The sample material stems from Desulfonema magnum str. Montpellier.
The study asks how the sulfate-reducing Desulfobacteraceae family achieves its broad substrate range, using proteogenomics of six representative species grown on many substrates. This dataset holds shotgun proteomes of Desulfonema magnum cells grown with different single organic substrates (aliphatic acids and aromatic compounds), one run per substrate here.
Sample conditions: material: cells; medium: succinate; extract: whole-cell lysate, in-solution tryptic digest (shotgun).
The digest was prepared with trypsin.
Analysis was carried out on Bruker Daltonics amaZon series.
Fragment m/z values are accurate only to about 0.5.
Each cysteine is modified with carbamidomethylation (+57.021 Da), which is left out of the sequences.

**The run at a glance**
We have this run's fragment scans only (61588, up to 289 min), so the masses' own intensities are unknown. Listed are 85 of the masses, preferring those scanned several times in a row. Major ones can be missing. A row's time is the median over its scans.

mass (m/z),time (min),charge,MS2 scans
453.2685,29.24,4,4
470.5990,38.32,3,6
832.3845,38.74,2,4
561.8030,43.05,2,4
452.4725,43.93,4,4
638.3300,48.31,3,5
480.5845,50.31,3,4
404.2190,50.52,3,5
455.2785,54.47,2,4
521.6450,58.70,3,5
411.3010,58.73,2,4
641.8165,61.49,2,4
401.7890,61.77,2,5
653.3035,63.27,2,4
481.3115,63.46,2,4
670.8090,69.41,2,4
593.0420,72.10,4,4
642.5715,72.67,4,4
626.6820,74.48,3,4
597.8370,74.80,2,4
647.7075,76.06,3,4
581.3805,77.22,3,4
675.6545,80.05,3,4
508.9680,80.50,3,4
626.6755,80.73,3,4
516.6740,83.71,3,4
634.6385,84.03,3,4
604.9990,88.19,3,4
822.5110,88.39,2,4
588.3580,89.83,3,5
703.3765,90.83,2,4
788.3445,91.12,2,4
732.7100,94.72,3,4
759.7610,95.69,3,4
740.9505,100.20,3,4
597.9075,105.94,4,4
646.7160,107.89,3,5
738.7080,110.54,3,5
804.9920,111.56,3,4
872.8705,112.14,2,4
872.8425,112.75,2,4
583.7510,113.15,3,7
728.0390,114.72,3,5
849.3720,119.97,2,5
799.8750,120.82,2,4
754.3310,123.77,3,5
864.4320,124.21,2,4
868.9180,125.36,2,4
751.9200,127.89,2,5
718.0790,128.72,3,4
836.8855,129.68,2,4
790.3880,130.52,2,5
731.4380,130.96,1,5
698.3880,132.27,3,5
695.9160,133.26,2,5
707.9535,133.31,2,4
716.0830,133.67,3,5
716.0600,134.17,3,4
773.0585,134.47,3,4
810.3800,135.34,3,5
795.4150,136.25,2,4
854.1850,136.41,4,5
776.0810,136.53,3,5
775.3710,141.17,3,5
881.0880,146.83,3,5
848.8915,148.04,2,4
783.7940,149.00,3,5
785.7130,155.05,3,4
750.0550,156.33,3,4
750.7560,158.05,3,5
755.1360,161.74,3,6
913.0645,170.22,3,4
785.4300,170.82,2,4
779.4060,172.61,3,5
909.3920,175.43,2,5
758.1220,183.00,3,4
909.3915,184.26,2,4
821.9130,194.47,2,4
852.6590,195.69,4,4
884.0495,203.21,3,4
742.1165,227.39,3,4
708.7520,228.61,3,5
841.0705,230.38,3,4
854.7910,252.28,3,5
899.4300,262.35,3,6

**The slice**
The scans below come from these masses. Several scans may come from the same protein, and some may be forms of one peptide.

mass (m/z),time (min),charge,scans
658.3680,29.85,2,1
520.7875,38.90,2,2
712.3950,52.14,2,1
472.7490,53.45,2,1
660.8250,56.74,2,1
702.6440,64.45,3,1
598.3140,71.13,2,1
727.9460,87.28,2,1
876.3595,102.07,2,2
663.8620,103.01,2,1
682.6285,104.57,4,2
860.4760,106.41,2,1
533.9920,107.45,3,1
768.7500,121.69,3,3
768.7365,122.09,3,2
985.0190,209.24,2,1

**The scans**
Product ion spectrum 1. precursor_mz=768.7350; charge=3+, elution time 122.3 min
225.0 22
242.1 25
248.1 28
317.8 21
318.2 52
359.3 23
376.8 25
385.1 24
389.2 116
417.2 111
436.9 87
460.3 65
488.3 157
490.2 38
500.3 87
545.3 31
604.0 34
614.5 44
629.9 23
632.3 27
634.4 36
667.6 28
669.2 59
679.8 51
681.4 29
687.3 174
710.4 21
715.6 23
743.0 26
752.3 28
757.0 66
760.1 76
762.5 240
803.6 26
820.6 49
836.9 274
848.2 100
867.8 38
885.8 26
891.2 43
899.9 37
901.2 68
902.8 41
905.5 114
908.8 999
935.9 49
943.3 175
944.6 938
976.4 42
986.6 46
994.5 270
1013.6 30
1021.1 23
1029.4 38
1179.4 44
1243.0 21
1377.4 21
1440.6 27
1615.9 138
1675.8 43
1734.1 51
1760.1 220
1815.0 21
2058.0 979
Possible peptides:
* FVAVAGSGIDQFITEKPYYAK	99%
Source protein: TRAP transporter, receptor protein (dnm_038020, A0A975GNH2)
Peak assignments: 500.3 (y8^2+), 1615.9 (y13), 836.9 (y14^2+ +G), 1760.1 (y15 +S), 908.8 (y16^2+ +G), 944.6 (y17^2+ +A), 994.5 (y18^2+ +V), 2058.0 (y19 +A), 318.2 (b3 +FVA), 417.2 (b4 +V), 488.3 (b5 +A), 545.3 (b6 +G), 632.3 (b7 +S), 743.0 (y12-18^2+), 614.5 (b7-18), 389.2 (a4), 460.3 (a5)

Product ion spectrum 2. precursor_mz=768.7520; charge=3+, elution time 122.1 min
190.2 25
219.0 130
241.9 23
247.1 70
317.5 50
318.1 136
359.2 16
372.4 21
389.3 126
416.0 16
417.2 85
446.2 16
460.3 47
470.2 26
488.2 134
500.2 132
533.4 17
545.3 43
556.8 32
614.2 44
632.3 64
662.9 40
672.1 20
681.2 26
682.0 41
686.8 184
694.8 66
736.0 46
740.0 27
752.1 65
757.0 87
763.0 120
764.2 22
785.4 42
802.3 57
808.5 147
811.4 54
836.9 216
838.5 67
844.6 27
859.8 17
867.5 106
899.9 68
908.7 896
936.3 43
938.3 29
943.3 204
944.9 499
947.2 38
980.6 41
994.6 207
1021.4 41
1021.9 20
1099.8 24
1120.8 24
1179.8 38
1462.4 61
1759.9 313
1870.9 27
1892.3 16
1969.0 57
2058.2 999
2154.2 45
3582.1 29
The same precursor as scan 1 and at about the same time. The peaks in common include scan 1's b6, b7, y8^2+, y14^2+, y15, y16^2+, y17^2+ and y19.
Possible peptides:
* FVAVAGSGIDQFITEKPYYAK	99%
Source protein: TRAP transporter, receptor protein (dnm_038020, A0A975GNH2)
Peak assignments: 500.2 (y8^2+), 556.8 (y9^2+ +I), 752.1 (y12^2+ +DQF), 808.5 (y13^2+ +I), 836.9 (y14^2+ +G), 1759.9 (y15 +S), 908.7 (y16^2+ +G), 944.9 (y17^2+ +A), 662.9 (y18^3+ +V), 2058.2 (y19 +A), 686.8 (y19^3+), 247.1 (b2 +FV), 318.1 (b3 +A), 417.2 (b4 +V), 488.2 (b5 +A), 545.3 (b6 +G), 632.3 (b7 +S), 899.9 (y16-18^2+), 1870.9 (y17-17), 1969.0 (y18-18), 470.2 (b5-18), 614.2 (b7-18), 785.4 (b9-17), 219.0 (a2), 389.3 (a4), 460.3 (a5), 763.0 (precursor-18^3+)

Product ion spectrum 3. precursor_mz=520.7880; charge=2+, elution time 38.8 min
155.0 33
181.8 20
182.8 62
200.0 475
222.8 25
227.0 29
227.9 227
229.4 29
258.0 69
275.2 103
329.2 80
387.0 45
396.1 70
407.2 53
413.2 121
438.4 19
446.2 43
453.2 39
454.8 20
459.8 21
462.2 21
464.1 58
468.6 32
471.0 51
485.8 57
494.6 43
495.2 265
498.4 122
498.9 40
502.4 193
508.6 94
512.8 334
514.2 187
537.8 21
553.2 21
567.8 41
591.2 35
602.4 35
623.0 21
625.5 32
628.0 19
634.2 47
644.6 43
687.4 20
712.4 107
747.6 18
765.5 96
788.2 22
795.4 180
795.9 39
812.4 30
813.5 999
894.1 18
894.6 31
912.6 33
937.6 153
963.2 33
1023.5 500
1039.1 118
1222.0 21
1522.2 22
Possible peptides:
* NITSVLHEK	99%
Source protein: FAD dependent oxidoreductase (dnm_029080, A0A975BKN5)
Peak assignments: 413.2 (y3 +HEK), 625.5 (y5 +VL), 712.4 (y6 +S), 813.5 (y7 +T), 407.2 (y7^2+), 329.2 (b3 +NIT), 765.5 (b7), 894.6 (b8 +E), 396.1 (y3-17), 795.4 (y7-18), 454.8 (y8-18^2+), 498.4 (b5-17)

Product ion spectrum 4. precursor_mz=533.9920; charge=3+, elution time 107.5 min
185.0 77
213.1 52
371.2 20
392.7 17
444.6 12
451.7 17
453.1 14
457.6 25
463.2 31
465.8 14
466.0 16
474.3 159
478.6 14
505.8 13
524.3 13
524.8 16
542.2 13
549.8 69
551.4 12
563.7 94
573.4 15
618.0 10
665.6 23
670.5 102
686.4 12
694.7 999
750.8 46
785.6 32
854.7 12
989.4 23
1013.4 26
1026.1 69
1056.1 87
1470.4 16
Possible peptides:
* VLKSEEVILLEKTV	75%
Source protein: Chemotaxis protein CheW (cheW1, A0A975GN05), if the peptide is right
Peak assignments: 694.7 (y12^2+), 463.2 (y12^3+), 750.8 (y13^2+ +L), 213.1 (b2 +VL), 686.4 (b6), 785.6 (b7 +V), 185.0 (a2)

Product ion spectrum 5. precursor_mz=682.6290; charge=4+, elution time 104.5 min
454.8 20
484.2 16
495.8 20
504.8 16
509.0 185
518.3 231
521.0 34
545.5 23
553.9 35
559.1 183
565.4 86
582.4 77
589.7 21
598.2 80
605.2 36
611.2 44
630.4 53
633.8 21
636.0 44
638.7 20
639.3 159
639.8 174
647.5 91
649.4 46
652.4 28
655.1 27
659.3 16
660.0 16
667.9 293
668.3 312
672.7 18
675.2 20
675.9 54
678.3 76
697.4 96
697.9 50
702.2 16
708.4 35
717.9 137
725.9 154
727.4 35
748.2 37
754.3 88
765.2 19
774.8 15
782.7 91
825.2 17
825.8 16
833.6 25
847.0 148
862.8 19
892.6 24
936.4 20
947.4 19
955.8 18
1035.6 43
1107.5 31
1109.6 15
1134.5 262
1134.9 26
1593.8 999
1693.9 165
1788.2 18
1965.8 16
Possible peptides:
* ATHLENVGNVVCVGGGTGVAVLHPITR	99%
Source protein: Oxidoreductase domain-containing protein (dnm_073740, A0A975BTD4)
Peak assignments: 582.4 (y11^2+), 611.2 (y12^2+ +G), 639.8 (y13^2+ +G), 668.3 (y14^2+ +G), 717.9 (y15^2+ +V), 1593.8 (y16 +C), 847.0 (y17^2+ +V), 565.4 (y17^3+), 598.2 (y18^3+ +V), 636.0 (y19^3+ +N), 655.1 (y20^3+ +G), 1035.6 (b10), 518.3 (b10^2+), 1134.5 (b11 +V), 697.4 (b13^2+ +CV), 725.9 (b14^2+ +G), 754.3 (b15^2+ +G), 782.7 (b16^2+ +G), 833.6 (b17^2+ +T), 605.2 (y5-18), 708.4 (y15-18^2+), 559.1 (y17-18^3+ or b11-18^2+), 678.3 (precursor-18^4+)

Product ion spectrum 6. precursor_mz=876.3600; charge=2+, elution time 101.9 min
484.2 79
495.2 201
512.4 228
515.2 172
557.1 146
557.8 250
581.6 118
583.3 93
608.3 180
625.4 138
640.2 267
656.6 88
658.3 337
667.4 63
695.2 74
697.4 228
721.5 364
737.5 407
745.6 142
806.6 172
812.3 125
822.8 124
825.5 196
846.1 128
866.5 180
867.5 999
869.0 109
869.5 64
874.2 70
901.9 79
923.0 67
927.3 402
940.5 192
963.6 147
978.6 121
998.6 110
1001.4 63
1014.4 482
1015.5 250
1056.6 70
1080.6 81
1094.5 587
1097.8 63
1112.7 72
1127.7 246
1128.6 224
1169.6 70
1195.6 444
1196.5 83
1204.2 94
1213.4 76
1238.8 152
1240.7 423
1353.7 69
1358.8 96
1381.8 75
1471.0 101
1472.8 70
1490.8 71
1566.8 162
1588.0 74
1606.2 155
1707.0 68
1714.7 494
Possible peptides:
* DFMYTPGEGEYVESK	99%
Source protein: CBS domain-containing protein (dnm_014110, A0A975BH42)
Peak assignments: 625.4 (y5), 940.5 (y8 +EGE), 1094.5 (y10 +PG), 1195.6 (y11 +T), 1358.8 (y12 +Y), 745.6 (y13^2+ +M), 557.1 (b4), 658.3 (b5 +T), 812.3 (b7 +PG), 998.6 (b9 +EG), 608.3 (y5-17), 640.2 (b5-18), 737.5 (b6-18 or y6-17), 867.5 (precursor-18^2+), 1196.5 (y11 13C)

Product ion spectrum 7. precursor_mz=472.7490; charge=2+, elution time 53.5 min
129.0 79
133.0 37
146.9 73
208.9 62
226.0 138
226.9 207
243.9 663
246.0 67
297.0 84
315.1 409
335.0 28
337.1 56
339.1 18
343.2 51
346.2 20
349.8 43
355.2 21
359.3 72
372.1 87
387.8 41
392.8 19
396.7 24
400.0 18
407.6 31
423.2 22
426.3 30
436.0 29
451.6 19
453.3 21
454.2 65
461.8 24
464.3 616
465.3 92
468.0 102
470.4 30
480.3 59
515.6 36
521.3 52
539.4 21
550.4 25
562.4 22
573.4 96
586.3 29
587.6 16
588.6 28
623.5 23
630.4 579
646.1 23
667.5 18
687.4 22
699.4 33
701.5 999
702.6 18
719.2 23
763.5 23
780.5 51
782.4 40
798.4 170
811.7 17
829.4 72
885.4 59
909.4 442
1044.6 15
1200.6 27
Possible peptides:
* DQAGVDLVK	99%
Source protein: Electron transfer flavoprotein subunit alpha (BamP, A0A975BSN3)
Peak assignments: 359.3 (y3 +LVK), 573.4 (y5 +VD), 630.4 (y6 +G), 701.5 (y7 +A), 829.4 (y8 +Q), 243.9 (b2 +DQ), 315.1 (b3 +A), 372.1 (b4 +G), 586.3 (b6 +VD), 699.4 (b7 +L), 798.4 (b8 +V), 226.0 (b2-18), 297.0 (b3-18), 355.2 (b4-17), 453.3 (b5-18), 454.2 (b5-17), 780.5 (b8-18), 702.6 (y7 13C)

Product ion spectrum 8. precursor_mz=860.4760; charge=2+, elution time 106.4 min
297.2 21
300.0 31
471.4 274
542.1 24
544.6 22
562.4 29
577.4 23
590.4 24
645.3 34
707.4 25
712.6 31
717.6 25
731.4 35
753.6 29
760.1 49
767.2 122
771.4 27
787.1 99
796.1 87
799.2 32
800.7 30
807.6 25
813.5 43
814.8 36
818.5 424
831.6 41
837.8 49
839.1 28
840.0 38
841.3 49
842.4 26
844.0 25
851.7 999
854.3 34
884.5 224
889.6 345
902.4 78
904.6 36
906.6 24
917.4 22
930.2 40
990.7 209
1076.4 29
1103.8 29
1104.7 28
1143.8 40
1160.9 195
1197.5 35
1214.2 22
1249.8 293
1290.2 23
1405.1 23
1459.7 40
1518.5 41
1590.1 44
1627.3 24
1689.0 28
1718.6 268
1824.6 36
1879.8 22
Possible peptides:
* EGMLEGLTAPLHPGAVK	99%
Source protein: TRAP transporter, receptor protein (dnm_038020, A0A975GNH2)
Peak assignments: 471.4 (y5), 818.5 (y8 +PLH), 889.6 (y9 +A), 990.7 (y10 +T), 1103.8 (y11 +L), 1160.9 (y12 +G), 796.1 (y16^2+), 831.6 (b8), 902.4 (b9 +A), 1249.8 (b12 +PLH), 590.4 (y6-18), 1143.8 (y12-17), 787.1 (y16-18^2+), 300.0 (b3-18), 712.6 (b7-18), 813.5 (b8-18), 884.5 (b9-18), 851.7 (precursor-18^2+)

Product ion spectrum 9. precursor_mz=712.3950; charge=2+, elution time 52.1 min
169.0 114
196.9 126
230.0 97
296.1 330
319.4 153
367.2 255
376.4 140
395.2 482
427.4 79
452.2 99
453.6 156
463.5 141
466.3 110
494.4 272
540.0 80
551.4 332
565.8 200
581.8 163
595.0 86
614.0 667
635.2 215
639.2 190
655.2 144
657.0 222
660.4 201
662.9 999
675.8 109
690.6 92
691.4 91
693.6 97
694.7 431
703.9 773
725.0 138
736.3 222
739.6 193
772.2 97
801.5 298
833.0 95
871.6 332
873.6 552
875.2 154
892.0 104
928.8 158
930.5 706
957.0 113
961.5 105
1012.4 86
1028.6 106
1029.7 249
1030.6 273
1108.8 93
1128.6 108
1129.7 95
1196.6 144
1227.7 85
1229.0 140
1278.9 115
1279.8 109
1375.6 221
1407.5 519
Possible peptides:
* VPVVVGHICSGATK	99%
Source protein: Amino acid ABC transporter, substrate-binding protein (dnm_011280, A0A975GKZ2)
Peak assignments: 319.4 (y3 +ATK), 376.4 (y4 +G), 463.5 (y5 +S), 736.3 (y7 +IC), 873.6 (y8 +H), 930.5 (y9 +G), 1029.7 (y10 +V), 1128.6 (y11 +V), 1227.7 (y12 +V), 662.9 (y13^2+ +P), 296.1 (b3 +VPV), 395.2 (b4 +V), 494.4 (b5 +V), 551.4 (b6 +G), 801.5 (b8 +HI), 961.5 (b9 +C), 1030.6 (b10-18), 169.0 (a2), 367.2 (a4), 466.3 (a5), 703.9 (precursor-18^2+), 1129.7 (y11 13C)

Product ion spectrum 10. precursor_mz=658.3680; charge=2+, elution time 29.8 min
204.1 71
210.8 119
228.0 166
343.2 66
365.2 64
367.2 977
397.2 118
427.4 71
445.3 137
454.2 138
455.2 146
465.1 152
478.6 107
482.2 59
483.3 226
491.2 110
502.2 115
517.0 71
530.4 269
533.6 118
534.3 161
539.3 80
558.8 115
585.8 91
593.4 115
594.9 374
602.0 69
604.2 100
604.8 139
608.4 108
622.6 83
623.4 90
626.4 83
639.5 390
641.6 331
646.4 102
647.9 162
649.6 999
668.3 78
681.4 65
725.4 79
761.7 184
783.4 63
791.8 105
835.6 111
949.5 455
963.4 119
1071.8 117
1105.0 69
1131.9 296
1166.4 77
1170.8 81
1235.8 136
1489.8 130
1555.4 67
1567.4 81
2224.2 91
Possible peptides:
* IAVLHDKGDYGK	99%
Source protein: Amino acid ABC transporter, substrate-binding protein (dnm_011280, A0A975GKZ2)
Peak assignments: 204.1 (y2 +GK), 367.2 (y3 +Y), 482.2 (y4 +D), 539.3 (y5 +G), 517.0 (y9^2+), 602.0 (y11^2+ +AV), 397.2 (b4), 534.3 (b5 +H), 949.5 (b9), 465.1 (y4-17), 649.6 (precursor-18^2+)

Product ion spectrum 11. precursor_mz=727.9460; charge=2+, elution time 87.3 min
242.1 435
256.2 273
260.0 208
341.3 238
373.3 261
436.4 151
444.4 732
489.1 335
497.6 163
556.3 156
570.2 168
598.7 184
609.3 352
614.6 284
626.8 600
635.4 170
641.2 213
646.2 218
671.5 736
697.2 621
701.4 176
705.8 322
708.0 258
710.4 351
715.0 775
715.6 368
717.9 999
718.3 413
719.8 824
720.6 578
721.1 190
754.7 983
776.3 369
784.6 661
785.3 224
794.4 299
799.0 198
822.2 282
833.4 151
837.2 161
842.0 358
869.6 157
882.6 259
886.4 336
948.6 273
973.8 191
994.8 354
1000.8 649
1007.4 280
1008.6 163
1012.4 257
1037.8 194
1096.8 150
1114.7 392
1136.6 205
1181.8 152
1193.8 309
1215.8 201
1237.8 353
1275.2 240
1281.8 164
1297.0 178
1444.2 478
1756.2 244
Possible peptides:
* IKVNTDQLVAVVR	99%
Source protein: Electron transfer flavoprotein subunit alpha (BamP, A0A975BSN3)
Peak assignments: 373.3 (y3 +VVR), 444.4 (y4 +A), 784.6 (y7 +QLV), 1000.8 (y9 +TD), 1114.7 (y10 +N), 341.3 (b3 +IKV), 671.5 (b6 +NTD), 1181.8 (b11), 641.2 (b12^2+ +V), 256.2 (y2-18), 882.6 (y8-17), 598.7 (y11-18^2+)

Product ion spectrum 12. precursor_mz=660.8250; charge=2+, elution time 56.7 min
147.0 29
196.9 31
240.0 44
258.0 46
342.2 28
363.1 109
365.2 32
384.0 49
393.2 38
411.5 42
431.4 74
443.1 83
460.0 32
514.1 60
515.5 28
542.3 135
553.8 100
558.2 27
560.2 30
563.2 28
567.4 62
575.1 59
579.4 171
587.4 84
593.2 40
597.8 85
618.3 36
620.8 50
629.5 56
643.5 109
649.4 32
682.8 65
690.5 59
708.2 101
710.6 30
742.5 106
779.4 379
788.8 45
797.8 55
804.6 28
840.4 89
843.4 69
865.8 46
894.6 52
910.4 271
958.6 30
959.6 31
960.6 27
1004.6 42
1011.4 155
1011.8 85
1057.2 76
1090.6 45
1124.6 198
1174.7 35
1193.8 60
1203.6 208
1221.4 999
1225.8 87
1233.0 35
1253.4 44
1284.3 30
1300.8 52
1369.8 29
Possible peptides:
* VPLTMAETDSEK	99%
Source protein: Oxidoreductase domain-containing protein (dnm_073740, A0A975BTD4)
Peak assignments: 147.0 (y1 +K), 363.1 (y3 +SE), 579.4 (y5 +TD), 708.2 (y6 +E), 779.4 (y7 +A), 910.4 (y8 +M), 1011.4 (y9 +T), 1124.6 (y10 +L), 1221.4 (y11 +P), 411.5 (b4), 542.3 (b5 +M), 742.5 (b7 +AE), 843.4 (b8 +T), 958.6 (b9 +D), 1174.7 (b11 +SE), 553.8 (y10-18^2+), 1203.6 (y11-18), 393.2 (b4-18)

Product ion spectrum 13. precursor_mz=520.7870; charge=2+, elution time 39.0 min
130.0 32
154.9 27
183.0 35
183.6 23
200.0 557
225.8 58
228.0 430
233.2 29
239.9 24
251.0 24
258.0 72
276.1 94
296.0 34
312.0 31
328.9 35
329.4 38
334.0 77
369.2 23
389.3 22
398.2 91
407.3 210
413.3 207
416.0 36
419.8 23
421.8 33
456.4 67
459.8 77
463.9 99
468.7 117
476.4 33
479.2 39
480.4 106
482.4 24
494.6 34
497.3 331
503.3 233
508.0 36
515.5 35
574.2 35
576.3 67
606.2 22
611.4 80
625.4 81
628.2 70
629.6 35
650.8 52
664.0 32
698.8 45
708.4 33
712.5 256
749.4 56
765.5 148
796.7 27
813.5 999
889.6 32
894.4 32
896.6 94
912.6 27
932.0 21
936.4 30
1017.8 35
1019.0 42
Same precursor as scan 3 and at about the same time. Shared peaks include scan 3's b7, b8, y3, y5, y6, y7 and y7^2+.
Possible peptides:
* NITSVLHEK	99%
Source protein: FAD dependent oxidoreductase (dnm_029080, A0A975BKN5)
Peak assignments: 276.1 (y2 +EK), 413.3 (y3 +H), 625.4 (y5 +VL), 712.5 (y6 +S), 813.5 (y7 +T), 407.3 (y7^2+), 463.9 (y8^2+ +I), 515.5 (b5), 765.5 (b7 +LH), 894.4 (b8 +E), 398.2 (b4-18), 497.3 (b5-18), 611.4 (b6-17), 200.0 (a2)

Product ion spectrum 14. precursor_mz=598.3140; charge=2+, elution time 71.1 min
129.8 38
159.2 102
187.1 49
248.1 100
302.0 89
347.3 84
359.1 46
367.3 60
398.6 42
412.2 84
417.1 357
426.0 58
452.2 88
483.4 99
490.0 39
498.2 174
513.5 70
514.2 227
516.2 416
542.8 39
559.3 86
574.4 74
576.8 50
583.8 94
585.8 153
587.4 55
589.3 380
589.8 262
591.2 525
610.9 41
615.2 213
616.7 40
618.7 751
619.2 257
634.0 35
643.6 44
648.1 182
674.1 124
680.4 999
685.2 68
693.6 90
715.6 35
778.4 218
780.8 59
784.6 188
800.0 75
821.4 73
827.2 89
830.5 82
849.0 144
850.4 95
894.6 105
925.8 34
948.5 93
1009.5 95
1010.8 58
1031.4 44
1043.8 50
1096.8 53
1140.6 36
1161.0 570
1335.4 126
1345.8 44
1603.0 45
Possible peptides:
* VSDDVVYAVTK	99%
Source protein: TRAP transporter, receptor protein (dnm_038020, A0A975GNH2)
Peak assignments: 248.1 (y2 +TK), 347.3 (y3 +V), 680.4 (y6 +VYA), 894.6 (y8 +DV), 1009.5 (y9 +D), 187.1 (b2 +VS), 302.0 (b3 +D), 417.1 (b4 +D), 516.2 (b5 +V), 615.2 (b6 +V), 778.4 (b7 +Y), 948.5 (b9 +AV), 498.2 (b5-18), 1031.4 (b10-18), 159.2 (a2), 821.4 (a8), 589.3 (precursor-18^2+)

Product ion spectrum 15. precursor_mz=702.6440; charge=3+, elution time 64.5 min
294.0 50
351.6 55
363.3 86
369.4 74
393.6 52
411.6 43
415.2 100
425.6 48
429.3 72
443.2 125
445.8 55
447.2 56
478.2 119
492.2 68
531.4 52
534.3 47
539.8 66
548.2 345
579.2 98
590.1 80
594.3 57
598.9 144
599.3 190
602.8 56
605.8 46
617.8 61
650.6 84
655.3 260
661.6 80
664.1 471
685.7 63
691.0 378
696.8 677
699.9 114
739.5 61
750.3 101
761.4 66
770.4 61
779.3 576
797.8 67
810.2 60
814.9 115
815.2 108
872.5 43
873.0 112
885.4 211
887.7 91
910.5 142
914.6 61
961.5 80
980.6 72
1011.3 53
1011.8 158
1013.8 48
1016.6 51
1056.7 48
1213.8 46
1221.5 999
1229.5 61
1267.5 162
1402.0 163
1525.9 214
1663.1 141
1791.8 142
Compared with scan 12, the neutral mass is about 785.27 Da heavier. Shared peaks include that scan's y3, y5, y7, y8, y9 and y11.
Possible peptides:
* ANEEGERVPLTMAETDSEK	99%
Source protein: Oxidoreductase domain-containing protein (dnm_073740, A0A975BTD4)
Peak assignments: 363.3 (y3 +SEK), 478.2 (y4 +D), 579.2 (y5 +T), 779.3 (y7 +AE), 910.5 (y8 +M), 1011.3 (y9 +T), 1221.5 (y11 +PL), 1791.8 (y16), 393.6 (b7^2+), 885.4 (b8 +V), 443.2 (b8^2+), 548.2 (b10^2+ +PL), 598.9 (b11^2+ +T), 664.1 (b12^2+ +M), 699.9 (b13^2+ +A), 814.9 (b15^2+ +ET), 872.5 (b16^2+ +D), 980.6 (b18^2+ +SE), 761.4 (y7-18), 887.7 (y16-18^2+), 590.1 (b11-18^2+), 655.3 (b12-18^2+), 691.0 (b13-18^2+), 696.8 (precursor-18^3+)

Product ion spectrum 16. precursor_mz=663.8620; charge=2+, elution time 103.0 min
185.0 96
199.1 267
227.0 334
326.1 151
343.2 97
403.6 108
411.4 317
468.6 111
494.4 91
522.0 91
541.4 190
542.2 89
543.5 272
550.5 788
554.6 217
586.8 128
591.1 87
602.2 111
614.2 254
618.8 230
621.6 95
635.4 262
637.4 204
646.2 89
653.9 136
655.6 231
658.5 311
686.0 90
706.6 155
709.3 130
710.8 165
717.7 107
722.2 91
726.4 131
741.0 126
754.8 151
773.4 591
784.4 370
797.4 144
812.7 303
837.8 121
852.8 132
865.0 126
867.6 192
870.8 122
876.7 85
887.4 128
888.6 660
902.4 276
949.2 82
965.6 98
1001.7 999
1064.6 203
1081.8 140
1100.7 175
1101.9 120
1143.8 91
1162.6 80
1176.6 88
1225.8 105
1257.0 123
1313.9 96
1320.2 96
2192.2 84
Possible peptides:
* ILVIDDDPVTVK	99%
Source protein: Response regulator protein (rrf, A0A975BTA1)
Peak assignments: 543.5 (y5), 658.5 (y6 +D), 773.4 (y7 +D), 888.6 (y8 +D), 1001.7 (y9 +I), 1100.7 (y10 +V), 554.6 (b5), 784.4 (b7 +DD), 1162.6 (b11-18), 411.4 (a4), 1101.9 (y10 13C)

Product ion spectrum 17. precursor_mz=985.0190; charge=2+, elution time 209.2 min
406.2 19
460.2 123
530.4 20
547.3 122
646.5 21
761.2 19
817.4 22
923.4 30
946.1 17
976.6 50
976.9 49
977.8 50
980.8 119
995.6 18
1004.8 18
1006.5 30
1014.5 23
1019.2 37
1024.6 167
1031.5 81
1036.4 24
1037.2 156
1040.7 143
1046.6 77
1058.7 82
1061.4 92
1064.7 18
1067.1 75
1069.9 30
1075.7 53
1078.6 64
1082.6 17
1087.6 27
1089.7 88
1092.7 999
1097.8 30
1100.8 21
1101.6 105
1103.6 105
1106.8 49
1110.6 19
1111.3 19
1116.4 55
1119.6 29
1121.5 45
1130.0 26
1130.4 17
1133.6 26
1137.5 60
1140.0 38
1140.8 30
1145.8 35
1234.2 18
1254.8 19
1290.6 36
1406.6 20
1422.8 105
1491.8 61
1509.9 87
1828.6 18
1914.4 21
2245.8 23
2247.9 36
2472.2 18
Possible peptides:
* LTDVFMAVFDAIVSPESK	90%
Source protein: CBS domain-containing protein (dnm_014110, A0A975BH42)
Peak assignments: 460.2 (y4), 547.3 (y5 +S), 646.5 (y6 +V), 1092.7 (y10), 1024.6 (b9), 1422.8 (b13), 1509.9 (b14 +S), 1075.7 (y10-17), 1006.5 (b9-18), 1121.5 (b10-18), 1491.8 (b14-18)

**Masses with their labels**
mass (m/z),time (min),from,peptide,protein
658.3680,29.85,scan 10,IAVLHDKGDYGK,"Amino acid ABC transporter, substrate-binding protein (A0A975GKZ2)"
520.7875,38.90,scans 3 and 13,NITSVLHEK,FAD dependent oxidoreductase (A0A975BKN5)
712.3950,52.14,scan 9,VPVVVGHICSGATK,"Amino acid ABC transporter, substrate-binding protein (A0A975GKZ2)"
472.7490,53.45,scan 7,DQAGVDLVK,BamP
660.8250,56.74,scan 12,VPLTMAETDSEK,Oxidoreductase domain-containing protein (A0A975BTD4)
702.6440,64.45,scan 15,ANEEGERVPLTMAETDSEK,Oxidoreductase domain-containing protein (A0A975BTD4)
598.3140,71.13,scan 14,VSDDVVYAVTK,"TRAP transporter, receptor protein (A0A975GNH2)"
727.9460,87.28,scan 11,IKVNTDQLVAVVR,BamP
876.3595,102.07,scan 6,DFMYTPGEGEYVESK,CBS domain-containing protein (A0A975BH42)
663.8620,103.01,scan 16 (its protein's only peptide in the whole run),ILVIDDDPVTVK,rrf (rests on one peptide)
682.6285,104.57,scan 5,ATHLENVGNVVCVGGGTGVAVLHPITR,Oxidoreductase domain-containing protein (A0A975BTD4)
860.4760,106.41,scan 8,EGMLEGLTAPLHPGAVK,"TRAP transporter, receptor protein (A0A975GNH2)"
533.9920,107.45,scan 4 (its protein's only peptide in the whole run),VLKSEEVILLEKTV (uncertain),"cheW1, if the peptide is right (rests on one peptide)"
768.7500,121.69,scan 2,FVAVAGSGIDQFITEKPYYAK,"TRAP transporter, receptor protein (A0A975GNH2)"
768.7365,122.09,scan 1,FVAVAGSGIDQFITEKPYYAK,"TRAP transporter, receptor protein (A0A975GNH2)"
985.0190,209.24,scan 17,LTDVFMAVFDAIVSPESK,CBS domain-containing protein (A0A975BH42)

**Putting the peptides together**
- Scans 1, 2, 8 and 14: 3 peptides of TRAP transporter, receptor protein (dnm_038020, A0A975GNH2). These scans cover residues 222-242, 274-284 and 306-322 of its 331 residues.
- Scans 5, 12 and 15: 3 peptides of Oxidoreductase domain-containing protein (dnm_073740, A0A975BTD4). These scans cover residues 39-57 and 93-119 of its 278 residues.
- Scans 6 and 17: 2 peptides of CBS domain-containing protein (dnm_014110, A0A975BH42). These scans cover residues 124-138 and 170-187 of its 187 residues.
- Scans 7 and 11: 2 peptides of Electron transfer flavoprotein subunit alpha (BamP, A0A975BSN3). These scans cover residues 141-153 and 211-219 of its 319 residues.
- Scans 9 and 10: 2 peptides of Amino acid ABC transporter, substrate-binding protein (dnm_011280, A0A975GKZ2). These scans cover residues 100-113 and 172-183 of its 377 residues.